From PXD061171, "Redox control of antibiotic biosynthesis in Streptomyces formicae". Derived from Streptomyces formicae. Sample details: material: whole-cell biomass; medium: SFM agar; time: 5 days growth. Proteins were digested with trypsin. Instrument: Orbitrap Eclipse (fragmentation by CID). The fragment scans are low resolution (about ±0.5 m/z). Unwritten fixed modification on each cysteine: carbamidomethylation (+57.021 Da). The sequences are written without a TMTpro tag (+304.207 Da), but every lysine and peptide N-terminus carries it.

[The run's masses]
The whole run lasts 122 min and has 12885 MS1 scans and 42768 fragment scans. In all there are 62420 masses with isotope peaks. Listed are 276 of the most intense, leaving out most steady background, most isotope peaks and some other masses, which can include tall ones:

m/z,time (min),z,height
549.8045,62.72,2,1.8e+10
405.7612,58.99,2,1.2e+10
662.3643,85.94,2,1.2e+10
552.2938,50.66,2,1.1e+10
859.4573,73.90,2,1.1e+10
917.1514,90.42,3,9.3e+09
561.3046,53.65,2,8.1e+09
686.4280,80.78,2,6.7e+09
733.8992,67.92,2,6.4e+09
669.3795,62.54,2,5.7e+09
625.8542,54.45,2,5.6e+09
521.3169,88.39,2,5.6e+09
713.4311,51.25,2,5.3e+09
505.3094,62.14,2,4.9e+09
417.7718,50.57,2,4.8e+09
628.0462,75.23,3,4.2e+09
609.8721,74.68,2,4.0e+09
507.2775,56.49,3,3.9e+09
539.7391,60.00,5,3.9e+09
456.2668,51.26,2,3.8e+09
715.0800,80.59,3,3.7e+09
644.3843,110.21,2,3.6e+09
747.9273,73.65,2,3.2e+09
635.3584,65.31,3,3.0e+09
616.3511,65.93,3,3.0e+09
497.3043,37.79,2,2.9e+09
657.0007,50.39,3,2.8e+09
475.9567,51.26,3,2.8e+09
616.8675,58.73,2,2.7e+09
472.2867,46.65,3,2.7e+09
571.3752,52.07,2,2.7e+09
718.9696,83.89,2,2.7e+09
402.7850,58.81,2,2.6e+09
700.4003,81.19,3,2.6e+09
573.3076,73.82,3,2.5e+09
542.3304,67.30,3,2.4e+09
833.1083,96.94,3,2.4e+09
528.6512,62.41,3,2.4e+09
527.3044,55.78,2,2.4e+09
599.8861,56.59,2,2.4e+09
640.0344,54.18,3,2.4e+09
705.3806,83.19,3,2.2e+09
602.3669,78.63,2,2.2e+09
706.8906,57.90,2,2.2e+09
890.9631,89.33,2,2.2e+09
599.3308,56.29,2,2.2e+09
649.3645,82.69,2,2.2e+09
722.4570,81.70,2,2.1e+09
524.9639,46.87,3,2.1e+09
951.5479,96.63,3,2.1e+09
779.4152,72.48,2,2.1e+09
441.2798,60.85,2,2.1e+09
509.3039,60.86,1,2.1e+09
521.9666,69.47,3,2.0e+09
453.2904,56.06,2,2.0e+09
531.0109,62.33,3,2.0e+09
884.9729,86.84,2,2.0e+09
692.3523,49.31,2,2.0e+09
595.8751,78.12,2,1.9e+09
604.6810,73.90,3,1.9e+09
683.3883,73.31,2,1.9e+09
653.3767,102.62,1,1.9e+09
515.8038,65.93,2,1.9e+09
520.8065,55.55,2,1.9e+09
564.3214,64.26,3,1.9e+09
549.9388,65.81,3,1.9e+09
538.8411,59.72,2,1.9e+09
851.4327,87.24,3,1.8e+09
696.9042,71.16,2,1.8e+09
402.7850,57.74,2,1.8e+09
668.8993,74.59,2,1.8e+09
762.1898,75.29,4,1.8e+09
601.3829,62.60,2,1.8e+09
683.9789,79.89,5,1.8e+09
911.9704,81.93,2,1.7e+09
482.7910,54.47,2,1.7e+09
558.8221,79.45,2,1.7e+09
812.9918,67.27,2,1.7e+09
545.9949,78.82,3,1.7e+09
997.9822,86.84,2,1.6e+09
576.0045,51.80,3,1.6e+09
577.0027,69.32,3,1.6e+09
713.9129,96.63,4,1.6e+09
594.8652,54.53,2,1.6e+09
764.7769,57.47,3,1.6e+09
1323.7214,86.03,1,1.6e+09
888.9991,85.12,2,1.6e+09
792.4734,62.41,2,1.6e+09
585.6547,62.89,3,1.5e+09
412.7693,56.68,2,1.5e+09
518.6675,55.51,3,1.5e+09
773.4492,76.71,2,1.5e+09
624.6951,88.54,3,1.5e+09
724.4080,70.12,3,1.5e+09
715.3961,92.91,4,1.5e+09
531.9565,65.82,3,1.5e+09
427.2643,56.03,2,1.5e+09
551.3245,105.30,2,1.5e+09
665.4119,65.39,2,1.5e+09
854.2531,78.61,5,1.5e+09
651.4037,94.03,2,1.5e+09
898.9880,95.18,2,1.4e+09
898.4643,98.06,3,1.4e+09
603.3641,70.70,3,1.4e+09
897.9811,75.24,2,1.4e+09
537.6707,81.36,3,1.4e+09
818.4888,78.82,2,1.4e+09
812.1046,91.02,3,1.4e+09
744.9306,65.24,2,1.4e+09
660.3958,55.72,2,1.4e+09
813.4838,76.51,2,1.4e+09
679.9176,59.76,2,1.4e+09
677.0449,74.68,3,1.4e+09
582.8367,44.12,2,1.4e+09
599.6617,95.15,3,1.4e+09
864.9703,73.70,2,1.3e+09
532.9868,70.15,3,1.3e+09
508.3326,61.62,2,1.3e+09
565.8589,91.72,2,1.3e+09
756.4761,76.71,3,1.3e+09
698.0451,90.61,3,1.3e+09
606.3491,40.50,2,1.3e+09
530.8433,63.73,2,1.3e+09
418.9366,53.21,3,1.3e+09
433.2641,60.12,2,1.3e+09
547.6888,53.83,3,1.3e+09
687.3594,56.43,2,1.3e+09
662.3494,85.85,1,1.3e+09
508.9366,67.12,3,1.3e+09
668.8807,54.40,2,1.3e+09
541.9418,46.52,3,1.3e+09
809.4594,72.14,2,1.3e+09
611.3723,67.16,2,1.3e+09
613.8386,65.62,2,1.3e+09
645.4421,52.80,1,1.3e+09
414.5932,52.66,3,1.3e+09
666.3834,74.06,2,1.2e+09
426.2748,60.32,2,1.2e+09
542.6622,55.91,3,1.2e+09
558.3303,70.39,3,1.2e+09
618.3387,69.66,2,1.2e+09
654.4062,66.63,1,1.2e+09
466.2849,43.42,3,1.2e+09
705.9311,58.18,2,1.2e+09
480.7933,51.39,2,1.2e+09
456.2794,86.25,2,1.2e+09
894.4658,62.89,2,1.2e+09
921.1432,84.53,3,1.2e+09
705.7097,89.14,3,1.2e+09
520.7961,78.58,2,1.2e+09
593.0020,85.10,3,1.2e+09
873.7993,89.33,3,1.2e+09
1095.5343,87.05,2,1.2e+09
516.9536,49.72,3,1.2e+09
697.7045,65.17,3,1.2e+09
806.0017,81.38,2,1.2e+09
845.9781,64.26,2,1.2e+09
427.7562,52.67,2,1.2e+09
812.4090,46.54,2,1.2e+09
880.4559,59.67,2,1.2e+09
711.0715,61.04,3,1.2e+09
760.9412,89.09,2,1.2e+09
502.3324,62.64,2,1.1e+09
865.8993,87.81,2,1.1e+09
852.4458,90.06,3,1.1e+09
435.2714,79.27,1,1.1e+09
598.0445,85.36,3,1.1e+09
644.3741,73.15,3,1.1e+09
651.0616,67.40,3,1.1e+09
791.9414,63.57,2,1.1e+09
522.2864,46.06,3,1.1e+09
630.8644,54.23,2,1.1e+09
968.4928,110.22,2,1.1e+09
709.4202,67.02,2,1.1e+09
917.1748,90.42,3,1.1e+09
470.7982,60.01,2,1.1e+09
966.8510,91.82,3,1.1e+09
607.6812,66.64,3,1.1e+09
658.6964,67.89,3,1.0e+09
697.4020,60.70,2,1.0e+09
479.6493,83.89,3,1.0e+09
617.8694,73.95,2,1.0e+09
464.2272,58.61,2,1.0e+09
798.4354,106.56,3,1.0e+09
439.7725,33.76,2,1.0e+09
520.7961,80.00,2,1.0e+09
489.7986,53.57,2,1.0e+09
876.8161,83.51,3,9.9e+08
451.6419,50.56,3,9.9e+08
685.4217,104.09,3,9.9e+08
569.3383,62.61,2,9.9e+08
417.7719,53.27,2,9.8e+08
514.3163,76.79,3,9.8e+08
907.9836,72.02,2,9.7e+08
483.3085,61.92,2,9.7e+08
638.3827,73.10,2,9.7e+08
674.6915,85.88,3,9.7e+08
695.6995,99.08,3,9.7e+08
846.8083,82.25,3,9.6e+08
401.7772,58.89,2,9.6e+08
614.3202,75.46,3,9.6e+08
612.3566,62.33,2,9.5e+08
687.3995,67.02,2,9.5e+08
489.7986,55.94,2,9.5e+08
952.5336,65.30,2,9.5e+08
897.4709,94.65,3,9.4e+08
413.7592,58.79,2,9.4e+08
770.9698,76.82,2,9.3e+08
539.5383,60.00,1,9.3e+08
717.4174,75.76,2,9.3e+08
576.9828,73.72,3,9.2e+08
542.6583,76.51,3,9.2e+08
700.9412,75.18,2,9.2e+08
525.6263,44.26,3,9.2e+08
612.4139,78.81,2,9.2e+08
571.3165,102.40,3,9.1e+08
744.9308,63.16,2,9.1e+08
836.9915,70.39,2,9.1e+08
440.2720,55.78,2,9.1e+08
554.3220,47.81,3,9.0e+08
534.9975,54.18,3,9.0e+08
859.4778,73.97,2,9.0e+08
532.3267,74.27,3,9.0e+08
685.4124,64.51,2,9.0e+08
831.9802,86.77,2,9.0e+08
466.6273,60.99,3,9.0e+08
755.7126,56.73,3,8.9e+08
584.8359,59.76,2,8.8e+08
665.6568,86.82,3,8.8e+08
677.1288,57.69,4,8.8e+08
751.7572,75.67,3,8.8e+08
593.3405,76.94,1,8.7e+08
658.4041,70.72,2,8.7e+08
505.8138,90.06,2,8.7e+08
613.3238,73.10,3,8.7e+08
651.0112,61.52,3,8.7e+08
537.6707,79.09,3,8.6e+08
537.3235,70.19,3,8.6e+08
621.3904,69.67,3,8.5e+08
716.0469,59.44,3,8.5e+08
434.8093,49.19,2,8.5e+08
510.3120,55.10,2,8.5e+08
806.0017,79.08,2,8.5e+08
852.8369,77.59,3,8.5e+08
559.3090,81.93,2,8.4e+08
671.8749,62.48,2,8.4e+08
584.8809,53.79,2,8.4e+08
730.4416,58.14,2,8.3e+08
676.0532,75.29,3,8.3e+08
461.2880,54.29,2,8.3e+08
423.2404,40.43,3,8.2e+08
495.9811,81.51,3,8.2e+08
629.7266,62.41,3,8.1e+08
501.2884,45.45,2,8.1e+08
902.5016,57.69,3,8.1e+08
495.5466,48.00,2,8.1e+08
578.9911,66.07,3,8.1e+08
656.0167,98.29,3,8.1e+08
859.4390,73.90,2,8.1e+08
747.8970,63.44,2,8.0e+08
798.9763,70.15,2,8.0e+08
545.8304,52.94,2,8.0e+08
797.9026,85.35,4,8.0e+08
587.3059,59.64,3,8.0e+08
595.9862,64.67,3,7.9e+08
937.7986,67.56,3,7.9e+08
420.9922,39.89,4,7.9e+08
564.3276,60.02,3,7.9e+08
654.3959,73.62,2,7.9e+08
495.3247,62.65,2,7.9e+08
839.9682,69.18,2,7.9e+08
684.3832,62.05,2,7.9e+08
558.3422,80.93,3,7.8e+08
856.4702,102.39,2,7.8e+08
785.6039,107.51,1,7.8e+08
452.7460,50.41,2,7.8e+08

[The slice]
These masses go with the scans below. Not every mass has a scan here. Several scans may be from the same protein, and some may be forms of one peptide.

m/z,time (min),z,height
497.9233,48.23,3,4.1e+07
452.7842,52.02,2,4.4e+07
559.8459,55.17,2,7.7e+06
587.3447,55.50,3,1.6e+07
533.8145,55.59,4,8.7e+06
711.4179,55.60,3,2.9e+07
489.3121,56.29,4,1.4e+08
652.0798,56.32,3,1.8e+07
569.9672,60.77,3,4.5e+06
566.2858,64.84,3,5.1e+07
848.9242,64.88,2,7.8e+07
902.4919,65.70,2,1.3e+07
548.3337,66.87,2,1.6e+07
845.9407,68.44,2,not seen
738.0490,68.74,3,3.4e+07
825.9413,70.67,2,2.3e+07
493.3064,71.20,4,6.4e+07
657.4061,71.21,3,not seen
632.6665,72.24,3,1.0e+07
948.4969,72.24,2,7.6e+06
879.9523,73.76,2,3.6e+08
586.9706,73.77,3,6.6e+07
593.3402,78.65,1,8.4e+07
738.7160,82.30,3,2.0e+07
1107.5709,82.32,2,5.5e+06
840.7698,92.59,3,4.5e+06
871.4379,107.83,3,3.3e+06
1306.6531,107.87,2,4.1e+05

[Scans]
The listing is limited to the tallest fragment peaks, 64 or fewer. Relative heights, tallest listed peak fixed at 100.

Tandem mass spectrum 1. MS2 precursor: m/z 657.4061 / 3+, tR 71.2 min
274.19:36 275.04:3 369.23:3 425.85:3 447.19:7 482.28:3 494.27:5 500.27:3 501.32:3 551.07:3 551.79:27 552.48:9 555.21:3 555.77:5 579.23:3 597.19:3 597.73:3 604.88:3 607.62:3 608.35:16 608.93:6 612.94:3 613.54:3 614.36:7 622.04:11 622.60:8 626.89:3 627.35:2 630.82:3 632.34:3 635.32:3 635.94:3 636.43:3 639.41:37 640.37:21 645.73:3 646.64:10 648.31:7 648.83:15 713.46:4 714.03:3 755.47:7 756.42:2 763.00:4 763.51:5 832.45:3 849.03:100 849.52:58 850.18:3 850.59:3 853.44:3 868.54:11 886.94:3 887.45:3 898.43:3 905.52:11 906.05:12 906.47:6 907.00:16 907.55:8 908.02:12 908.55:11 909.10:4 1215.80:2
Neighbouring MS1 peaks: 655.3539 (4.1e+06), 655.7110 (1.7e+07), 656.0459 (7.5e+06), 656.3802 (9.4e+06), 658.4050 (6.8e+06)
Peak identities:
mz,ion
274.19,y2
551.79,b4 2+ or y10-H2O 2+
608.35,b5 2+ or y11-H2O 2+
713.46,b7 2+
755.47,y7
756.42,y7 isotope
763.00,b8 2+
849.03,b10 2+
868.54,y8
1215.80,b5
Peptide candidates:
* KLHDLPIVGDVR [0.99]
Protein: Omega-amino acid--pyruvate aminotransferase (KY5_5809c, A0A291QH32)

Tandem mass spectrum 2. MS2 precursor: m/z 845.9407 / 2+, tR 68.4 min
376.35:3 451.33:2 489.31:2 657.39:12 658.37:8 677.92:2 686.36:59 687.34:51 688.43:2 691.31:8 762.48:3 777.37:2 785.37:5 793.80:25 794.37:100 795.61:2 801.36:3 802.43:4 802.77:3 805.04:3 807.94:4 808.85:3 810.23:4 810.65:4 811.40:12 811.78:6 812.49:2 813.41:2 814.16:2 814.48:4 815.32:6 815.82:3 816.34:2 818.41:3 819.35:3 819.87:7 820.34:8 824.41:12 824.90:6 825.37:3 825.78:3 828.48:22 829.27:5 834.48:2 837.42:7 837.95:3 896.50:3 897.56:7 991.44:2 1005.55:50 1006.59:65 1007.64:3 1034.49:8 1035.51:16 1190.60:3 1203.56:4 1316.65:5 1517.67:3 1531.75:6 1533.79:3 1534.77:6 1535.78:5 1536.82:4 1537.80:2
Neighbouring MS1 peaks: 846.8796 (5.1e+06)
Peak identities: none made
Peptide candidates: no peptide assigned

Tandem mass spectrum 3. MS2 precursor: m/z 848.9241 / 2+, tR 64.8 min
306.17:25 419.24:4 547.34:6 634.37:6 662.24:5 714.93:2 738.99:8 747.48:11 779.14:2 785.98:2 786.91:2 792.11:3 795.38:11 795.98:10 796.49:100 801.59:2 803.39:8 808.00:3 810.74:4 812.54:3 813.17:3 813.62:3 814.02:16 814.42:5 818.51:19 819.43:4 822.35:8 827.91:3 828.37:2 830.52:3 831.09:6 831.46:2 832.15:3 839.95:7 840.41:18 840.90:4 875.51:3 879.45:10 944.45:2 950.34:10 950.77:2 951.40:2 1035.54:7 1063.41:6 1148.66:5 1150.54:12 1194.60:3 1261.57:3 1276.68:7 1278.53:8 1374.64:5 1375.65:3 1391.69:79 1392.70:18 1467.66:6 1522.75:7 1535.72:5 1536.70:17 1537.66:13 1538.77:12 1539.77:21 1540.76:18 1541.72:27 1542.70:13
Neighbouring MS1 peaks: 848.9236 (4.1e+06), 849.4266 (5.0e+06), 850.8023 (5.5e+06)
Peak identities:
mz,ion
306.17,y2
419.24,b1
547.34,b2
634.37,b3
662.24,y5
747.48,b4
801.59,b5-NH3
818.51,b5
819.43,b5 isotope
822.35,y6
839.95,prec-H2O 2+
875.51,b6
879.45,y7
950.34,y8
1035.54,b7
1063.41,y9
1148.66,b8
1150.54,y10
1261.57,y11-NH3
1276.68,b9
1278.53,y11
1374.64,b10-NH3
1375.65,b10-NH3 isotope
1391.69,b10
1392.70,b10 isotope
1522.75,b11
Peptide candidates:
* NQSLAGCLQDMR [0.99]
Protein: Lipoprotein (KY5_1924c, A0A291Q5Q7)

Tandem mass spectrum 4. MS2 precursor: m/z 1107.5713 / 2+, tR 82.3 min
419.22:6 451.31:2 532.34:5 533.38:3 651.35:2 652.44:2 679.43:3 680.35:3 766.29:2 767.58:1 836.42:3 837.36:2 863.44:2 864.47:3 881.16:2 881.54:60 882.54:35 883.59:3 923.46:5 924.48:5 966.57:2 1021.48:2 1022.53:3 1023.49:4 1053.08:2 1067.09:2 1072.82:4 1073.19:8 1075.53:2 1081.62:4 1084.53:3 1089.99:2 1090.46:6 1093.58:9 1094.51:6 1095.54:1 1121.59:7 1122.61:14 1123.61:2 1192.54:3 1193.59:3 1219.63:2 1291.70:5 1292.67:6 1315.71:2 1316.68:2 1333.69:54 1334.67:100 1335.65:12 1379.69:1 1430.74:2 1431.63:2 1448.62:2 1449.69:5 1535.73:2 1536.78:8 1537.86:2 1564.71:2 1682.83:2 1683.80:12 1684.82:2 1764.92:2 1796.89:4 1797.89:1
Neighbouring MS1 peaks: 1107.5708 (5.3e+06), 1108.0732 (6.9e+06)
Peak identities:
mz,ion
419.22,b1
451.31,y3
532.34,b2
651.35,y5
679.43,b3
836.42,y7
863.44,b5-H2O
864.47,b5-NH3
881.54,b5
882.54,b5 isotope
923.46,y8
1022.53,y9
1075.53,b7-H2O
1093.58,b7
1094.51,b7 isotope
1121.59,y10
1192.54,b8
1291.70,b9
1315.71,y12-H2O
1316.68,y12-NH3
1333.69,y12
1430.74,y13-H2O
1431.63,y13-NH3
1448.62,y13
1682.83,y15
Peptide candidates:
* NIFSDPDVVSGQAEYLR [0.99]
Protein: Glycosyl hydrolase (KY5_7386, A0A291QLP8)

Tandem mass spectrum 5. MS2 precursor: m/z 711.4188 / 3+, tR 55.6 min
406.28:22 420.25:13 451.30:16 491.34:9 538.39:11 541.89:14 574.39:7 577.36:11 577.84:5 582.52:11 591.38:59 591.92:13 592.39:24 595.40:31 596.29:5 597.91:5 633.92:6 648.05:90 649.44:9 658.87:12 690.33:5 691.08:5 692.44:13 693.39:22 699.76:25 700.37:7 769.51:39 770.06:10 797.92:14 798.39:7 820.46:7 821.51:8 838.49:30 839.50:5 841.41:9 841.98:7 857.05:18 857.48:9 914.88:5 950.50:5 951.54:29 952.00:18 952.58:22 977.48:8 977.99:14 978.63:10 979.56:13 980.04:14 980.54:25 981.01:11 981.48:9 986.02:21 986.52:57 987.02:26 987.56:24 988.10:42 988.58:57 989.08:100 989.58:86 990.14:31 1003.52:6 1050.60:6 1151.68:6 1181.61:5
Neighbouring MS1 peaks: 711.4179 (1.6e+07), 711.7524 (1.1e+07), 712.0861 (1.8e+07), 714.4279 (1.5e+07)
Peak identities:
mz,ion
420.25,b1
451.30,y1
491.34,b3 2+
538.39,y2
541.89,b4 2+
577.36,y3-H2O
582.52,b5-H2O 2+
591.38,b5 2+
595.40,y3
596.29,y3 isotope
648.05,b6 2+
692.44,y4-NH3
769.51,b8 2+
797.92,b9 2+
820.46,y5-H2O
838.49,y5
839.50,y5 isotope
841.41,b10 2+
857.05,y10 2+
951.54,y6
1050.60,y7
1151.68,y8
1181.61,b5
Peptide candidates:
* DKETVLENGSK [0.99]
Protein: Low molecular weight antigen MTB12-like C-terminal domain-containing protein (KY5_1647c, A0A291Q5A2)

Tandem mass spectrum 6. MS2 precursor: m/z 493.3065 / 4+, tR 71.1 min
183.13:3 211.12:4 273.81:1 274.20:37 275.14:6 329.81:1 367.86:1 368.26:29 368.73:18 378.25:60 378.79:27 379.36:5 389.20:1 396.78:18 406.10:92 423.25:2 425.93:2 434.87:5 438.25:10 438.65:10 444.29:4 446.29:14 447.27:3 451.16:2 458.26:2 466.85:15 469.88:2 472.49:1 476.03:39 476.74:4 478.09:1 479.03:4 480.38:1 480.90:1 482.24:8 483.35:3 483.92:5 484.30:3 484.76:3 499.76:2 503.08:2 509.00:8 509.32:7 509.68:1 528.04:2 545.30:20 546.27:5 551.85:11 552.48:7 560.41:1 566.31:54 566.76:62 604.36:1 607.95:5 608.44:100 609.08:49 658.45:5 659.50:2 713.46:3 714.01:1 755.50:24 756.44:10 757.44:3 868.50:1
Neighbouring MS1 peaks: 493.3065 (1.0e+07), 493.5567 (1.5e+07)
The same neutral mass as scan 1, in a different charge state and at about the same time. Shared peaks include that scan's b7 2+, y2 and y7.
Peak identities:
mz,ion
274.20,y2
378.25,y7 2+
434.87,y8 2+
438.65,b6 3+
446.29,y4
447.27,y4 isotope
476.03,b7 3+
545.30,y5
546.27,y5 isotope
551.85,b4 2+ or y10-H2O 2+
566.76,b10 3+
608.44,b5 2+
658.45,y6
659.50,y6 isotope
713.46,b7 2+
755.50,y7
756.44,y7 isotope
Peptide candidates:
* KLHDLPIVGDVR [0.99]
Protein: Omega-amino acid--pyruvate aminotransferase (KY5_5809c, A0A291QH32)

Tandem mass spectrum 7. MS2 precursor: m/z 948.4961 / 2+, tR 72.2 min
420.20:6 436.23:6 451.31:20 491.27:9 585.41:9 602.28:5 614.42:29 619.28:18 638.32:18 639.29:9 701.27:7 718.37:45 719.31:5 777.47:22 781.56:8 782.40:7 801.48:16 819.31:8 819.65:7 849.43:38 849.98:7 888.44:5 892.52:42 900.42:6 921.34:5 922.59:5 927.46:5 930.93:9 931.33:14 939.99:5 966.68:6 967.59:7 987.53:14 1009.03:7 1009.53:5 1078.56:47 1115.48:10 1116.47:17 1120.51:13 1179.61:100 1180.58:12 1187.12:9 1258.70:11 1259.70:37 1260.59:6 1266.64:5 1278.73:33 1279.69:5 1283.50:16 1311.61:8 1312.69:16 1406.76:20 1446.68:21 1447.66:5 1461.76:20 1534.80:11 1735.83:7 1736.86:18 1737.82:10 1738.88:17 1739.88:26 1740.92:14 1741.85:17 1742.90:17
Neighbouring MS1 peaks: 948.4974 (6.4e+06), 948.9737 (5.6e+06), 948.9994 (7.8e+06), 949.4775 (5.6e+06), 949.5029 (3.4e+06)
Peak identities:
mz,ion
436.23,b1
585.41,y5
638.32,b3
639.29,b3 isotope
781.56,y7
801.48,b4
966.68,y9
1078.56,y10-NH3
1115.48,b7
1258.70,y11
1311.61,b9
Peptide candidates:
* MSDYENAPVPTIVR [0.90]
Protein: Omega-amino acid--pyruvate aminotransferase (KY5_5809c, A0A291QH32)

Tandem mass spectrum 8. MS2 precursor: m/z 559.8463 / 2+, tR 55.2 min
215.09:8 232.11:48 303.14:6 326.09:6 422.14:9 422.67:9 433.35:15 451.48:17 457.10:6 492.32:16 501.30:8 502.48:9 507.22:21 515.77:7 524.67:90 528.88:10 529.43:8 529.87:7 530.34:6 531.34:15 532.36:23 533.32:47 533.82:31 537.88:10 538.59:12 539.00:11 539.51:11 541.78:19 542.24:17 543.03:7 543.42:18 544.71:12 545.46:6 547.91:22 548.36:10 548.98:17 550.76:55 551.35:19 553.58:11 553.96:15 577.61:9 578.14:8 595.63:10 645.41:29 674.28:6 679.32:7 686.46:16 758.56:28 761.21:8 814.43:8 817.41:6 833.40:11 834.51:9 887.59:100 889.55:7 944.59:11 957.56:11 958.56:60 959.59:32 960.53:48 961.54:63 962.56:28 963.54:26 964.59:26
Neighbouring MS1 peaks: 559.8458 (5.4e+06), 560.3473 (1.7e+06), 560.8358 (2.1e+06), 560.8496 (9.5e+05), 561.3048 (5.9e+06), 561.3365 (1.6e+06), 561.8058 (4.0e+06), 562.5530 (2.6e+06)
Peak identities:
mz,ion
215.09,y2-NH3
232.11,y2
433.35,b1
532.36,b2
550.76,prec-H2O 2+
645.41,b3
686.46,y6
758.56,b4
887.59,b5
944.59,b6
Peptide candidates:
* QVILEGR [0.95]
Protein: Enoyl-CoA hydratase (KY5_7442, A0A291QKV9)

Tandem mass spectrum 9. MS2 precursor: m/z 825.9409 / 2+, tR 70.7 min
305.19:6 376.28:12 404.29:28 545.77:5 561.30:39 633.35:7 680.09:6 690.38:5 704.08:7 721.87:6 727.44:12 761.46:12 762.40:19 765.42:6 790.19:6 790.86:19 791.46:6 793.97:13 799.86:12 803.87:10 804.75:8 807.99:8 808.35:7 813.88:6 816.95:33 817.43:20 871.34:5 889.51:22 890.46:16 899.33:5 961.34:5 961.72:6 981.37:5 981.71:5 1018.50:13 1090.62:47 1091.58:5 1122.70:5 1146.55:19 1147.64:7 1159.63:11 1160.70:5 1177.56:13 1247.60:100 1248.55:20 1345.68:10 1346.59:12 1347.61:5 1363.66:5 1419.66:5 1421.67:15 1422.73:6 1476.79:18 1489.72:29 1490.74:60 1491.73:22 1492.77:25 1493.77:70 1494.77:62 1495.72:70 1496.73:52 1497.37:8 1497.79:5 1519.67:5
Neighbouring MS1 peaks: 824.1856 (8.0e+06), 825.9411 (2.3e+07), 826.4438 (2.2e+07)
Peak identities:
mz,ion
376.28,a1
404.29,b1
561.30,y4
633.35,b3
690.38,y5
761.46,y6
762.40,b4
816.95,prec-H2O 2+
889.51,y7
961.72,b6
1018.50,y8
1090.62,b7
1091.58,b7 isotope
1146.55,y9
1147.64,y9 isotope
1159.63,b8-H2O
1177.56,b8
1247.60,y10
1248.55,y10 isotope
1345.68,b9-H2O
1346.59,b9-NH3
1347.61,b9-NH3 isotope
1363.66,b9
1476.79,b10
Peptide candidates:
* VTQEQAESWLR [0.99]
Protein: Glycosyl hydrolase (KY5_7386, A0A291QLP8)

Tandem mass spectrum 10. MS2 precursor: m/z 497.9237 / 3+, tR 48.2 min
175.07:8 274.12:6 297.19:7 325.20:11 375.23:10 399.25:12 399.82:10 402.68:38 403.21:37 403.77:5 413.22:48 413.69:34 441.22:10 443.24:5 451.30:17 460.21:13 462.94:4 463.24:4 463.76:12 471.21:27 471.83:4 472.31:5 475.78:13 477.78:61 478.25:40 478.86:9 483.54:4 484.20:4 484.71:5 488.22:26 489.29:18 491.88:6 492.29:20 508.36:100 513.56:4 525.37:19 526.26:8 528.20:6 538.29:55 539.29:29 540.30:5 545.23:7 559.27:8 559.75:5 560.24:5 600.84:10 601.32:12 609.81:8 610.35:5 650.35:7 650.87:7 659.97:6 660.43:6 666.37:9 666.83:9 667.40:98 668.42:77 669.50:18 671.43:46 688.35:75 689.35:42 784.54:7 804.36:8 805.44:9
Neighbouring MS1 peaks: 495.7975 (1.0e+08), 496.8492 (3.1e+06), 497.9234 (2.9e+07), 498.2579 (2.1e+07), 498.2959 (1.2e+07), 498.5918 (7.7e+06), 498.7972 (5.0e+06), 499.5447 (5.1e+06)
Peak identities:
mz,ion
175.07,y1
274.12,y2
325.20,y5-H2O 2+
375.23,y3
402.68,y6 2+
413.22,b4 2+
477.78,b5 2+
484.20,y7 2+
492.29,prec-H2O 3+
525.37,b2
526.26,b2 isotope
538.29,y4
559.27,b6 2+
600.84,b7-H2O 2+
609.81,b7 2+
660.43,a3
667.40,y5
688.35,b3
689.35,b3 isotope
804.36,y6
Peptide candidates:
* GYYHEYTVR [0.99]
Protein: Guanyl-specific ribonuclease Sa (KY5_1244c, A0A291Q3S5)

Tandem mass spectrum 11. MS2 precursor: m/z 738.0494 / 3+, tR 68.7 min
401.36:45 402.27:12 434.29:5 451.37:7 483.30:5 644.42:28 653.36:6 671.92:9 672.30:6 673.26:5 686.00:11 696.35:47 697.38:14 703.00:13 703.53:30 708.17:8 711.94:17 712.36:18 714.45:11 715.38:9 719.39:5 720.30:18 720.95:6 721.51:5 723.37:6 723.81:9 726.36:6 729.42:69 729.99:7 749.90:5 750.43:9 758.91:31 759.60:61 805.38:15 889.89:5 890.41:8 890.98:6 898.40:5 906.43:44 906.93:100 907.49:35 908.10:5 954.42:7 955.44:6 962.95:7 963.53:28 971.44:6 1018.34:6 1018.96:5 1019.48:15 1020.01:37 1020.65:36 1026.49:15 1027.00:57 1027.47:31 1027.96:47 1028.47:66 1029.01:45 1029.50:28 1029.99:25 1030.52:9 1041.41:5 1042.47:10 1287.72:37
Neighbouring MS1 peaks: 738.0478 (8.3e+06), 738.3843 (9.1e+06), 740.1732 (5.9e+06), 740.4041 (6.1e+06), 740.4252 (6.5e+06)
Peak identities:
mz,ion
401.36,y3
402.27,y3 isotope
434.29,b1
671.92,b9 2+
696.35,b3
697.38,b3 isotope
714.45,y6
723.81,y12 2+
758.91,y13 2+
890.41,y15 2+
906.93,b13 2+
962.95,b14 2+
971.44,y8
1020.01,b15 2+
Peptide candidates:
* EFDACSVQTRPTDLLR [0.99]
Protein: Uncharacterized protein (KY5_1008, A0A291Q3F3)

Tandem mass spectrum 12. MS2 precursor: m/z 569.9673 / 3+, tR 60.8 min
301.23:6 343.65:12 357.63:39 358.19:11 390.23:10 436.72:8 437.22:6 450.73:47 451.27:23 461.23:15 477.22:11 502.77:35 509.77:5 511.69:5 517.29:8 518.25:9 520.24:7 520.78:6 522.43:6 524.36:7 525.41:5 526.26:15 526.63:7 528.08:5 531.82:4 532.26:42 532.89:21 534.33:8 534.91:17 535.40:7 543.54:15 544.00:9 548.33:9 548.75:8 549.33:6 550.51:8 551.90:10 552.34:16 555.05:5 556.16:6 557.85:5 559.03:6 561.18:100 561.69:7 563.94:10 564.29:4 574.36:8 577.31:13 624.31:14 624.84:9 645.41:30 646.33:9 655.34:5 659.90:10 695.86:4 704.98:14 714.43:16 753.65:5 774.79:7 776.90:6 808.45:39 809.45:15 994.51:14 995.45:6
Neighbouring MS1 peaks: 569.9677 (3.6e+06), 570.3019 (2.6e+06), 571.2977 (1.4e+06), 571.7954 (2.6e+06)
Peak identities:
mz,ion
301.23,y3-H2O
357.63,b5 2+
390.23,y4
450.73,b6 2+
461.23,y5
520.24,b3
532.26,b7 2+
563.94,prec-H2O 3+
574.36,y6
577.31,b4
624.31,b9 2+
645.41,y7
646.33,y7 isotope
659.90,b10 2+
714.43,b5
808.45,y8
809.45,y8 isotope
994.51,y9
995.45,y9 isotope
Peptide candidates:
* SGAGHWYALAAGSR [0.99]
Protein: Uncharacterized protein (KY5_1008, A0A291Q3F3)

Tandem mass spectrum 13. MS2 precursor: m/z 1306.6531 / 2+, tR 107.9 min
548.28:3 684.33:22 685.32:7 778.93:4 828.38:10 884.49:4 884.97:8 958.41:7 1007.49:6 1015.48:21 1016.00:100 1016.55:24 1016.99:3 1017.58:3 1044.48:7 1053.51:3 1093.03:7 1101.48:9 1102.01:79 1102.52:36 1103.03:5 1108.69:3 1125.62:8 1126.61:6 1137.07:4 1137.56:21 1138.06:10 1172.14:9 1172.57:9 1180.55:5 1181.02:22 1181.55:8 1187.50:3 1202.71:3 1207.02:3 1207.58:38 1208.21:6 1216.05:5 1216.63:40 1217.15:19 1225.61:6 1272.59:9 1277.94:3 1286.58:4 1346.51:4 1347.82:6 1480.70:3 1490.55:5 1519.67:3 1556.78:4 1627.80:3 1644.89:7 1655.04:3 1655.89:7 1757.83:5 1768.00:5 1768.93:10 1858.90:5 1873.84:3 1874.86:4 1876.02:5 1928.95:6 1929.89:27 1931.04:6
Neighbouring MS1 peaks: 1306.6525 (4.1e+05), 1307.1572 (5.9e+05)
Peak identities:
mz,ion
684.33,b3
685.32,b3 isotope
958.41,y9
1016.00,b14 2+
1102.01,b16 2+
1108.69,b7-NH3
1125.62,b7
1126.61,b7 isotope
1137.56,b17 2+
1181.02,b18 2+
1655.04,b11
1768.00,b12
1928.95,y17
Peptide candidates:
* YTDATIRPWFVLFDGDASAY [0.99]
Protein: Lipoprotein (KY5_1924c, A0A291Q5Q7)

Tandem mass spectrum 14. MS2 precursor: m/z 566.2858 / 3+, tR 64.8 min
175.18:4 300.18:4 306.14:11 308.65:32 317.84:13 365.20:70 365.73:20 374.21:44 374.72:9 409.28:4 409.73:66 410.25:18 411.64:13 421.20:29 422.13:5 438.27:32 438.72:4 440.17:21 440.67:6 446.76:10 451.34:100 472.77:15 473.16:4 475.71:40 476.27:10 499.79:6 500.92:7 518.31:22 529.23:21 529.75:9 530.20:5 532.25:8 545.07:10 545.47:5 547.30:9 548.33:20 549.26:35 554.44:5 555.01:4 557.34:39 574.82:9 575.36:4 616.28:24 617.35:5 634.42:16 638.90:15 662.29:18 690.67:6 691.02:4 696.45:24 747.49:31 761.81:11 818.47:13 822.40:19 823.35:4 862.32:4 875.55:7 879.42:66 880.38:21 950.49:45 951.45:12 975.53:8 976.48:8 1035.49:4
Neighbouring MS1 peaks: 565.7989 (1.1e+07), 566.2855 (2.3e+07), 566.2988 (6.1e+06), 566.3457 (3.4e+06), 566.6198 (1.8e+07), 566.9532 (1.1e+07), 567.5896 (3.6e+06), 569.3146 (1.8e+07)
The same neutral mass as scan 3, at another charge and at about the same time. Shared peaks include scan 3's b5, b6, b7, y2, y5, y6, y7 and y8.
Peak identities:
mz,ion
175.18,y1
306.14,y2
317.84,b3 2+
374.21,b4 2+
409.73,b5 2+
411.64,y6 2+
421.20,y3
422.13,y3 isotope
438.27,b6 2+
440.17,y7 2+
475.71,y8 2+
518.31,b7 2+
547.30,b2
549.26,y4
574.82,b8 2+
616.28,b3-H2O
634.42,b3
638.90,b9 2+
662.29,y5
696.45,b10 2+
747.49,b4
761.81,b11 2+
818.47,b5
822.40,y6
823.35,y6 isotope
875.55,b6
879.42,y7
880.38,y7 isotope
950.49,y8
951.45,y8 isotope
1035.49,b7
Peptide candidates:
* NQSLAGCLQDMR [0.99]
Protein: Lipoprotein (KY5_1924c, A0A291Q5Q7)

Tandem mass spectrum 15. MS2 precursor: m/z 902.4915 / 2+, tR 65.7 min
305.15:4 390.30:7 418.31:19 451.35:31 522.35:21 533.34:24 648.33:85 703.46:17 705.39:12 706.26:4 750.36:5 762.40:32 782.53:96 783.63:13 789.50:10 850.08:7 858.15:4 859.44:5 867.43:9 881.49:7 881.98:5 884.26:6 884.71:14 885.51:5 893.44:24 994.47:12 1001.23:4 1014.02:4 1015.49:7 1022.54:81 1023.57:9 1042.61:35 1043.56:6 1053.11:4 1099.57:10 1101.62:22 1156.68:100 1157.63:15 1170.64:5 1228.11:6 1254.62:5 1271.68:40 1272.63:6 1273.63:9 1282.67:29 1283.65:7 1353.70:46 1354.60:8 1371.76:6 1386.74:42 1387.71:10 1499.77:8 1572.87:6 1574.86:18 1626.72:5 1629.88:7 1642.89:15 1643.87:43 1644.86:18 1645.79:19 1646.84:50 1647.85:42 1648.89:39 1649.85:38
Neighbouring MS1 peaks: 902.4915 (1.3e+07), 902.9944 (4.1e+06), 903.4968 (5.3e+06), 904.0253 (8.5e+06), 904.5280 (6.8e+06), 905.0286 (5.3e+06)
Peak identities:
mz,ion
390.30,a1
418.31,b1
451.35,y1
522.35,y2
533.34,b2
648.33,b3
705.39,b4
706.26,b4 isotope
762.40,b5
782.53,y4
783.63,y4 isotope
859.44,b6
893.44,prec-H2O 2+
1022.54,b7
1023.57,b7 isotope
1042.61,y6
1043.56,y6 isotope
1099.57,y7
1101.62,b8-H2O
1156.68,y8
1157.63,y8 isotope
1271.68,y9
1272.63,y9 isotope
1282.67,b9
1283.65,b9 isotope
1353.70,b10
1354.60,b10 isotope
1386.74,y10
1387.71,y10 isotope
Peptide candidates:
* IDDGGPYPYAK [0.99]
Protein: Guanyl-specific ribonuclease Sa (KY5_1244c, A0A291Q3S5)

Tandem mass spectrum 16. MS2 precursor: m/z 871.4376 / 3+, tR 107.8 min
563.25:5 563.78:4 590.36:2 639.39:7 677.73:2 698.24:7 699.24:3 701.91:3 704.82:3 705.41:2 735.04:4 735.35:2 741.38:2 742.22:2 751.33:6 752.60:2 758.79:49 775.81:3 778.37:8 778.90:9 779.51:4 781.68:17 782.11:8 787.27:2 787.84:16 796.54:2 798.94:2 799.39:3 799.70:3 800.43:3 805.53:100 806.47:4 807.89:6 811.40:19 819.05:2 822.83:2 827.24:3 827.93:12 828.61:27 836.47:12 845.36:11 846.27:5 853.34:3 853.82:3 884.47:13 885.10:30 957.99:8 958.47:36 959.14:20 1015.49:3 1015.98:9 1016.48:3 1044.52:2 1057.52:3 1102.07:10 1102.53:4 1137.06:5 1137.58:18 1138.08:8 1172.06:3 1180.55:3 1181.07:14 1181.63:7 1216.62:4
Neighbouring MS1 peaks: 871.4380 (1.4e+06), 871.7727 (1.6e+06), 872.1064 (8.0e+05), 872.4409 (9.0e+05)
Same neutral mass as scan 13, at another charge and at about the same time. The peaks in common include that scan's b14 2+, b17 2+, b18 2+ and y9.
Peak identities:
mz,ion
698.24,y7
699.24,y7 isotope
778.90,b10 2+
827.93,b11 2+
845.36,y8
846.27,y8 isotope
884.47,b12 2+
957.99,b13 2+
958.47,y9
1015.98,b14 2+
1057.52,y10
1137.58,b17 2+
1181.07,b18 2+
Peptide candidates:
* YTDATIRPWFVLFDGDASAY [0.99]
Protein: Lipoprotein (KY5_1924c, A0A291Q5Q7)

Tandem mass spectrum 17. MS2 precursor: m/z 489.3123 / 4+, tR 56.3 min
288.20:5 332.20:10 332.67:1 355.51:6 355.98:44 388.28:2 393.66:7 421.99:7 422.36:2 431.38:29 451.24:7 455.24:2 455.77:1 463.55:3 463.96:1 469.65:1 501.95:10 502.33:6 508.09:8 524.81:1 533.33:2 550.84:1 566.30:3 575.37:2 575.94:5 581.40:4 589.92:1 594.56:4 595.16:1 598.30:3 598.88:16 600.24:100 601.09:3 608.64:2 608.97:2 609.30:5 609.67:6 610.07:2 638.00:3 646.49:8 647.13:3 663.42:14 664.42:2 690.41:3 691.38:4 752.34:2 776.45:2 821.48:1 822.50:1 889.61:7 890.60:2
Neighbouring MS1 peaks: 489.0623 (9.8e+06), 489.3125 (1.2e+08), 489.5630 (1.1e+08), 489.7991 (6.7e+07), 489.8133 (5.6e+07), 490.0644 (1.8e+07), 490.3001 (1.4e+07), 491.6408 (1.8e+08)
Peak identities:
mz,ion
332.20,y3 2+
355.98,b4 3+
431.38,b6 3+
451.24,y1
501.95,b8 3+
566.30,y2
663.42,y3
664.42,y3 isotope
889.61,y5
890.60,y5 isotope
Peptide candidates:
* RKGDILPDK [0.98]
Protein: Multicopper oxidase (KY5_7054, A0A291QKH4)

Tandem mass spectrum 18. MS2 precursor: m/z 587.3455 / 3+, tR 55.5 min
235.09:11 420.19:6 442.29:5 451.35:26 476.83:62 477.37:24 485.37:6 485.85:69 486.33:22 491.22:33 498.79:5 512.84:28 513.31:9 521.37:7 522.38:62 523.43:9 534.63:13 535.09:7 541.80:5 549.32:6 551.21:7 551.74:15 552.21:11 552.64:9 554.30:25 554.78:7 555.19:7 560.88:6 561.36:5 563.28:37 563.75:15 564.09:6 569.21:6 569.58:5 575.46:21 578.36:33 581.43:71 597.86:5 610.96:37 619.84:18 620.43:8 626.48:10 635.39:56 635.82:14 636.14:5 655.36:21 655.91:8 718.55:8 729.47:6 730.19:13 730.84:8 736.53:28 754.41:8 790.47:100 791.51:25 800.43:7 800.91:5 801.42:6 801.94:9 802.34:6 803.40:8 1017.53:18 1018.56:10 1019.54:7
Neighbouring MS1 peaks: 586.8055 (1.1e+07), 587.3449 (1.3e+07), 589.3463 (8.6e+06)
Peak identities:
mz,ion
451.35,y1
476.83,y6-H2O 2+
485.85,y6 2+
491.22,b2
512.84,b7 2+
522.38,y2
523.43,y2 isotope
554.30,b8-H2O 2+
563.28,b8 2+
581.43,prec-H2O 3+
610.96,b9-H2O 2+
619.84,b9 2+
626.48,y9-H2O 2+
635.82,y9 2+
655.36,b10 2+
718.55,y4-H2O
736.53,y4
790.47,b5
791.51,b5 isotope
Peptide candidates:
* ADLGEPHTIAK [0.99]
Protein: 1D-myo-inositol 2-acetamido-2-deoxy-alpha-D-glucopyranoside deacetylase (mshB, A0A291QEW4)

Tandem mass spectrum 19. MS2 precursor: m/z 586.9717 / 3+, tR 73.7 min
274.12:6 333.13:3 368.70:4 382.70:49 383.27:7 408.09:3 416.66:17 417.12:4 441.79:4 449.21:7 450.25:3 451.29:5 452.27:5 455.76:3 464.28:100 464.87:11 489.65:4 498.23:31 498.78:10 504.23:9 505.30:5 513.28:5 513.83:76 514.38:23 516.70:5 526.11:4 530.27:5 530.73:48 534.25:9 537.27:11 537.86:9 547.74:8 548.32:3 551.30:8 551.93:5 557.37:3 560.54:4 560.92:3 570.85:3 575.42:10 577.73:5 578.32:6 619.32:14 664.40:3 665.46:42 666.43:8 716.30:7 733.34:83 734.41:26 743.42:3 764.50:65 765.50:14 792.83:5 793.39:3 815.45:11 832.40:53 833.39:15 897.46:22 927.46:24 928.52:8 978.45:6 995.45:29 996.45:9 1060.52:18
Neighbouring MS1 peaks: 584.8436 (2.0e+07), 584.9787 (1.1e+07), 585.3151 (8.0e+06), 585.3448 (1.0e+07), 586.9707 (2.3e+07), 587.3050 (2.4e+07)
Peak identities:
mz,ion
274.12,y2
416.66,y7 2+
452.27,b1
464.28,b5 2+
498.23,y8 2+
504.23,y4
513.83,b6 2+
547.74,y9 2+
551.30,b2
570.85,b7 2+
619.32,y5
665.46,b3
666.43,b3 isotope
716.30,y6-NH3
733.34,y6
734.41,y6 isotope
743.42,b10 2+
764.50,b4
765.50,b4 isotope
832.40,y7
833.39,y7 isotope
927.46,b5
928.52,b5 isotope
978.45,y8-NH3
995.45,y8
996.45,y8 isotope
Peptide candidates:
* FVNVYVNDDDVR [0.99]
Protein: MoaD/ThiS family protein (J4032_34435, A0ABY3WZH4)

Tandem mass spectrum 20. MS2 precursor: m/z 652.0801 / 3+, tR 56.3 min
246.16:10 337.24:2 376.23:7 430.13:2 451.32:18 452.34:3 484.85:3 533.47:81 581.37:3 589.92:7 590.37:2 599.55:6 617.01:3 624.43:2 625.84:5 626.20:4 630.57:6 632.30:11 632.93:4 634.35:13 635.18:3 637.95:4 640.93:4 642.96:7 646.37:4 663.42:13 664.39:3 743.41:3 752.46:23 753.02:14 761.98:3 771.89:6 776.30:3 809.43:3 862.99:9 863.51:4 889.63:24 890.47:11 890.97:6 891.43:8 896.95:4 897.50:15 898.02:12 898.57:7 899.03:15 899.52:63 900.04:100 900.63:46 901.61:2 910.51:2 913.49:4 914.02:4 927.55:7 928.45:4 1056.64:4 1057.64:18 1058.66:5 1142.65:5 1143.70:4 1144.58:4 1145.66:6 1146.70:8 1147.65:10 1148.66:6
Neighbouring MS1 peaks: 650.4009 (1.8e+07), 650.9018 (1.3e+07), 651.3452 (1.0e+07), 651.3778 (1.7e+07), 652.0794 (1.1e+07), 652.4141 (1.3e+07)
The same neutral mass as scan 17, in a different charge state and at about the same time. Recurring here: scan 17's y1, y3 and y5.
Peak identities:
mz,ion
451.32,y1
452.34,y1 isotope
533.47,b4 2+
589.92,b5 2+
663.42,y3
664.39,y3 isotope
752.46,b8 2+
889.63,y5
890.47,y5 isotope
Peptide candidates:
* RKGDILPDK [0.95]
Protein: Multicopper oxidase (KY5_7054, A0A291QKH4)

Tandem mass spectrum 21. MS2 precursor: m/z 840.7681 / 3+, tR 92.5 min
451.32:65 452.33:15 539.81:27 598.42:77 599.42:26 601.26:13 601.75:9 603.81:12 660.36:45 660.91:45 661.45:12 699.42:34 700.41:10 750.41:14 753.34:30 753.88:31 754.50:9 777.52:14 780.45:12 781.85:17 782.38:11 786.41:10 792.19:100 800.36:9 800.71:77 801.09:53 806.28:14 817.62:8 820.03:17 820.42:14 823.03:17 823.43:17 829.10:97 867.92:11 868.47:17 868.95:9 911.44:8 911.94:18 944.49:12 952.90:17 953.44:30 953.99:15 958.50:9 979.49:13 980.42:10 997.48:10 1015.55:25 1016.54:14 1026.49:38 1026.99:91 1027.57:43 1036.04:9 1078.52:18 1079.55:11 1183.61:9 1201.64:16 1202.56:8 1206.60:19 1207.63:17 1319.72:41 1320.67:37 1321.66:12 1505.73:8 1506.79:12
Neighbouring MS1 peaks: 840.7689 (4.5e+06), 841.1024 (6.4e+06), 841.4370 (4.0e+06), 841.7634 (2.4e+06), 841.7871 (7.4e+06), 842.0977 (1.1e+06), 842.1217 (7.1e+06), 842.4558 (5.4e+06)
Peak identities:
mz,ion
451.32,y1
452.33,y1 isotope
598.42,y2
599.42,y2 isotope
601.26,y8 2+
603.81,b8 2+
660.36,b9 2+
699.42,y3
700.41,y3 isotope
753.88,b10 2+
781.85,b11 2+
786.41,y4
820.03,y12-H2O 2+
829.10,y12 2+
867.92,b13 2+
911.44,b14 2+
958.50,y6
979.49,b6
980.42,b6 isotope
1015.55,y7
1016.54,y7 isotope
1026.49,b16-H2O 2+
1078.52,b7
1079.55,b7 isotope
1183.61,y8-H2O
1201.64,y8
1202.56,y8 isotope
1206.60,b8
1207.63,b8 isotope
1319.72,b9
1320.67,b9 isotope
1505.73,b10
Peptide candidates:
* AMLEDDVQIWGDGSTFK [0.99]
Protein: Argininosuccinate synthase (argG, A0A291QN92)

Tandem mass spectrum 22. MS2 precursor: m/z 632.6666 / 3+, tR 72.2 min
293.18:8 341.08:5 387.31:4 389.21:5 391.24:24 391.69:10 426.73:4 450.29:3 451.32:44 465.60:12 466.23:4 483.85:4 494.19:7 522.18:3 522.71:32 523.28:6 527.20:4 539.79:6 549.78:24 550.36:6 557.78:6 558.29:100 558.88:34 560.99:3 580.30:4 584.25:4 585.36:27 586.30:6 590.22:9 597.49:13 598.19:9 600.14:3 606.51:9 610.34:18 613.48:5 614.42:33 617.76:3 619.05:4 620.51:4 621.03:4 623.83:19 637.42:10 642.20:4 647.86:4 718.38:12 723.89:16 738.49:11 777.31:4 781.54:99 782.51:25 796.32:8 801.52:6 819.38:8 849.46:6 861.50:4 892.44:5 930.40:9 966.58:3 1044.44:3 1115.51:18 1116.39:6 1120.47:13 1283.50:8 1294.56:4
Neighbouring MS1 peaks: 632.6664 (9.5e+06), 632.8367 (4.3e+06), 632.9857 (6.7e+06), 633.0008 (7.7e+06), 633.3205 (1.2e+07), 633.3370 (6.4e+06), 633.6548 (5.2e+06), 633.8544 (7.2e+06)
The same neutral mass as scan 7, at another charge and at about the same time. Shared peaks include scan 7's b4, b7, y5, y7 and y9.
Peak identities:
mz,ion
293.18,y5 2+
387.31,y3
391.24,y7 2+
426.73,y8 2+
483.85,y9 2+
522.71,b6 2+
523.28,b2
558.29,b7 2+
585.36,y5
586.30,y5 isotope
610.34,a3
781.54,y7
782.51,y7 isotope
801.52,b4
861.50,b13 2+
930.40,b5
966.58,y9
1044.44,b6
1115.51,b7
1116.39,b7 isotope
Peptide candidates:
* MSDYENAPVPTIVR [0.99]
Protein: Omega-amino acid--pyruvate aminotransferase (KY5_5809c, A0A291QH32)

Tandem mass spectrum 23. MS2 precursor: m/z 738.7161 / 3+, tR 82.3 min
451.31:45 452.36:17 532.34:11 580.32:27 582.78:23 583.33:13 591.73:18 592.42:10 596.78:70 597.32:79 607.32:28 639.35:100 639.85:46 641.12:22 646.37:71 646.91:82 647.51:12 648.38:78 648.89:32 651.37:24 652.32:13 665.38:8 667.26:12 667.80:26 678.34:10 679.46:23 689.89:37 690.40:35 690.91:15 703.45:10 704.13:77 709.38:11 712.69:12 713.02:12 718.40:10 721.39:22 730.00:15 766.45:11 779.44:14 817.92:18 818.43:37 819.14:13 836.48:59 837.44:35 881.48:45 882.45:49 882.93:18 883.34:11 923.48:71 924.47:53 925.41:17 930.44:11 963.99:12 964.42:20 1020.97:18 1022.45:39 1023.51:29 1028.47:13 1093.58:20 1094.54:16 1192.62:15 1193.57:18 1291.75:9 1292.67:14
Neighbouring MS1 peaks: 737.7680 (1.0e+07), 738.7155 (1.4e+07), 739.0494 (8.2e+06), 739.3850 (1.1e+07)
Same neutral mass as scan 4, at another charge and at about the same time. Shared peaks include that scan's b7, b8, b9, y3, y5, y7, y8 and y9.
Peak identities:
mz,ion
451.31,y3
452.36,y3 isotope
532.34,b2
580.32,y4
596.78,b8 2+
646.37,b9 2+
651.37,y5
652.32,y5 isotope
667.26,y12 2+
679.46,b3
689.89,b10 2+
709.38,b11-H2O 2+
718.40,b11 2+
766.45,b4
779.44,y6
817.92,b13 2+
836.48,y7
837.44,y7 isotope
881.48,b5
882.45,b14 2+
923.48,y8
924.47,y8 isotope
963.99,b15 2+
1022.45,y9
1023.51,y9 isotope
1093.58,b7
1094.54,b7 isotope
1192.62,b8
1291.75,b9
Peptide candidates:
* NIFSDPDVVSGQAEYLR [0.99]
Protein: Glycosyl hydrolase (KY5_7386, A0A291QLP8)

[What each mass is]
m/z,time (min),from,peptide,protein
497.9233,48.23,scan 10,GYYHEYTVR,Guanyl-specific ribonuclease Sa (A0A291Q3S5)
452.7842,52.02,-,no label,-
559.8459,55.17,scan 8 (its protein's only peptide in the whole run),QVILEGR,Enoyl-CoA hydratase (A0A291QKV9) (rests on one peptide)
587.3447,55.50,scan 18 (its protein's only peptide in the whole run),ADLGEPHTIAK,mshB (rests on one peptide)
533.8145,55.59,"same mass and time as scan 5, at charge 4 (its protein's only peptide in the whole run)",DKETVLENGSK,Low molecular weight antigen MTB12-like C-terminal domain-containing protein (A0A291Q5A2) (rests on one peptide)
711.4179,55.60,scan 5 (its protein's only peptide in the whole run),DKETVLENGSK,Low molecular weight antigen MTB12-like C-terminal domain-containing protein (A0A291Q5A2) (rests on one peptide)
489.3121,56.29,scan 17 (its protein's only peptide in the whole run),RKGDILPDK,Multicopper oxidase (A0A291QKH4) (rests on one peptide)
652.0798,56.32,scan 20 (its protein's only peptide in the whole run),RKGDILPDK,Multicopper oxidase (A0A291QKH4) (rests on one peptide)
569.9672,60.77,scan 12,SGAGHWYALAAGSR,Uncharacterized protein (A0A291Q3F3)
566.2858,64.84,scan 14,NQSLAGCLQDMR,Lipoprotein (A0A291Q5Q7)
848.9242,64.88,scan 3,NQSLAGCLQDMR,Lipoprotein (A0A291Q5Q7)
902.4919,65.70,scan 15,IDDGGPYPYAK,Guanyl-specific ribonuclease Sa (A0A291Q3S5)
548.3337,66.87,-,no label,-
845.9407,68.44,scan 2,no label,-
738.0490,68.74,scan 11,EFDACSVQTRPTDLLR,Uncharacterized protein (A0A291Q3F3)
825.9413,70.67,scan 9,VTQEQAESWLR,Glycosyl hydrolase (A0A291QLP8)
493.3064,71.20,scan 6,KLHDLPIVGDVR,Omega-amino acid--pyruvate aminotransferase (A0A291QH32)
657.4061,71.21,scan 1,KLHDLPIVGDVR,Omega-amino acid--pyruvate aminotransferase (A0A291QH32)
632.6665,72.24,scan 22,MSDYENAPVPTIVR,Omega-amino acid--pyruvate aminotransferase (A0A291QH32)
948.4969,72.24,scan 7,MSDYENAPVPTIVR,Omega-amino acid--pyruvate aminotransferase (A0A291QH32)
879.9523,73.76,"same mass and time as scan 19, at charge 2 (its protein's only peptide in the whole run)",FVNVYVNDDDVR,MoaD/ThiS family protein (A0ABY3WZH4) (rests on one peptide)
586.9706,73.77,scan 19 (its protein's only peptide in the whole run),FVNVYVNDDDVR,MoaD/ThiS family protein (A0ABY3WZH4) (rests on one peptide)
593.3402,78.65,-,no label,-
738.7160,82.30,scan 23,NIFSDPDVVSGQAEYLR,Glycosyl hydrolase (A0A291QLP8)
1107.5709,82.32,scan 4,NIFSDPDVVSGQAEYLR,Glycosyl hydrolase (A0A291QLP8)
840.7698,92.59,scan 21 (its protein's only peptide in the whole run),AMLEDDVQIWGDGSTFK,argG (rests on one peptide)
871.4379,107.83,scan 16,YTDATIRPWFVLFDGDASAY,Lipoprotein (A0A291Q5Q7)
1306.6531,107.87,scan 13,YTDATIRPWFVLFDGDASAY,Lipoprotein (A0A291Q5Q7)

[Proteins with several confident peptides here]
- Scans 1, 6, 7 and 22: 2 peptides of Omega-amino acid--pyruvate aminotransferase (KY5_5809c, A0A291QH32). These scans cover residues 26-39 and 363-374 of its 459 residues.
- Scans 3, 13, 14 and 16: 2 peptides of Lipoprotein (KY5_1924c, A0A291Q5Q7). These scans cover residues 120-131 and 266-285 of its 357 residues.
- Scans 4, 9 and 23: 2 peptides of Glycosyl hydrolase (KY5_7386, A0A291QLP8). These scans cover residues 114-130 and 165-175 of its 418 residues.
- Scans 10 and 15: 2 peptides of Guanyl-specific ribonuclease Sa (KY5_1244c, A0A291Q3S5). These scans cover residues 64-74 and 92-100 of its 136 residues.
- Scans 11 and 12: 2 peptides of Uncharacterized protein (KY5_1008, A0A291Q3F3). These scans cover residues 207-222 and 608-621 of its 675 residues.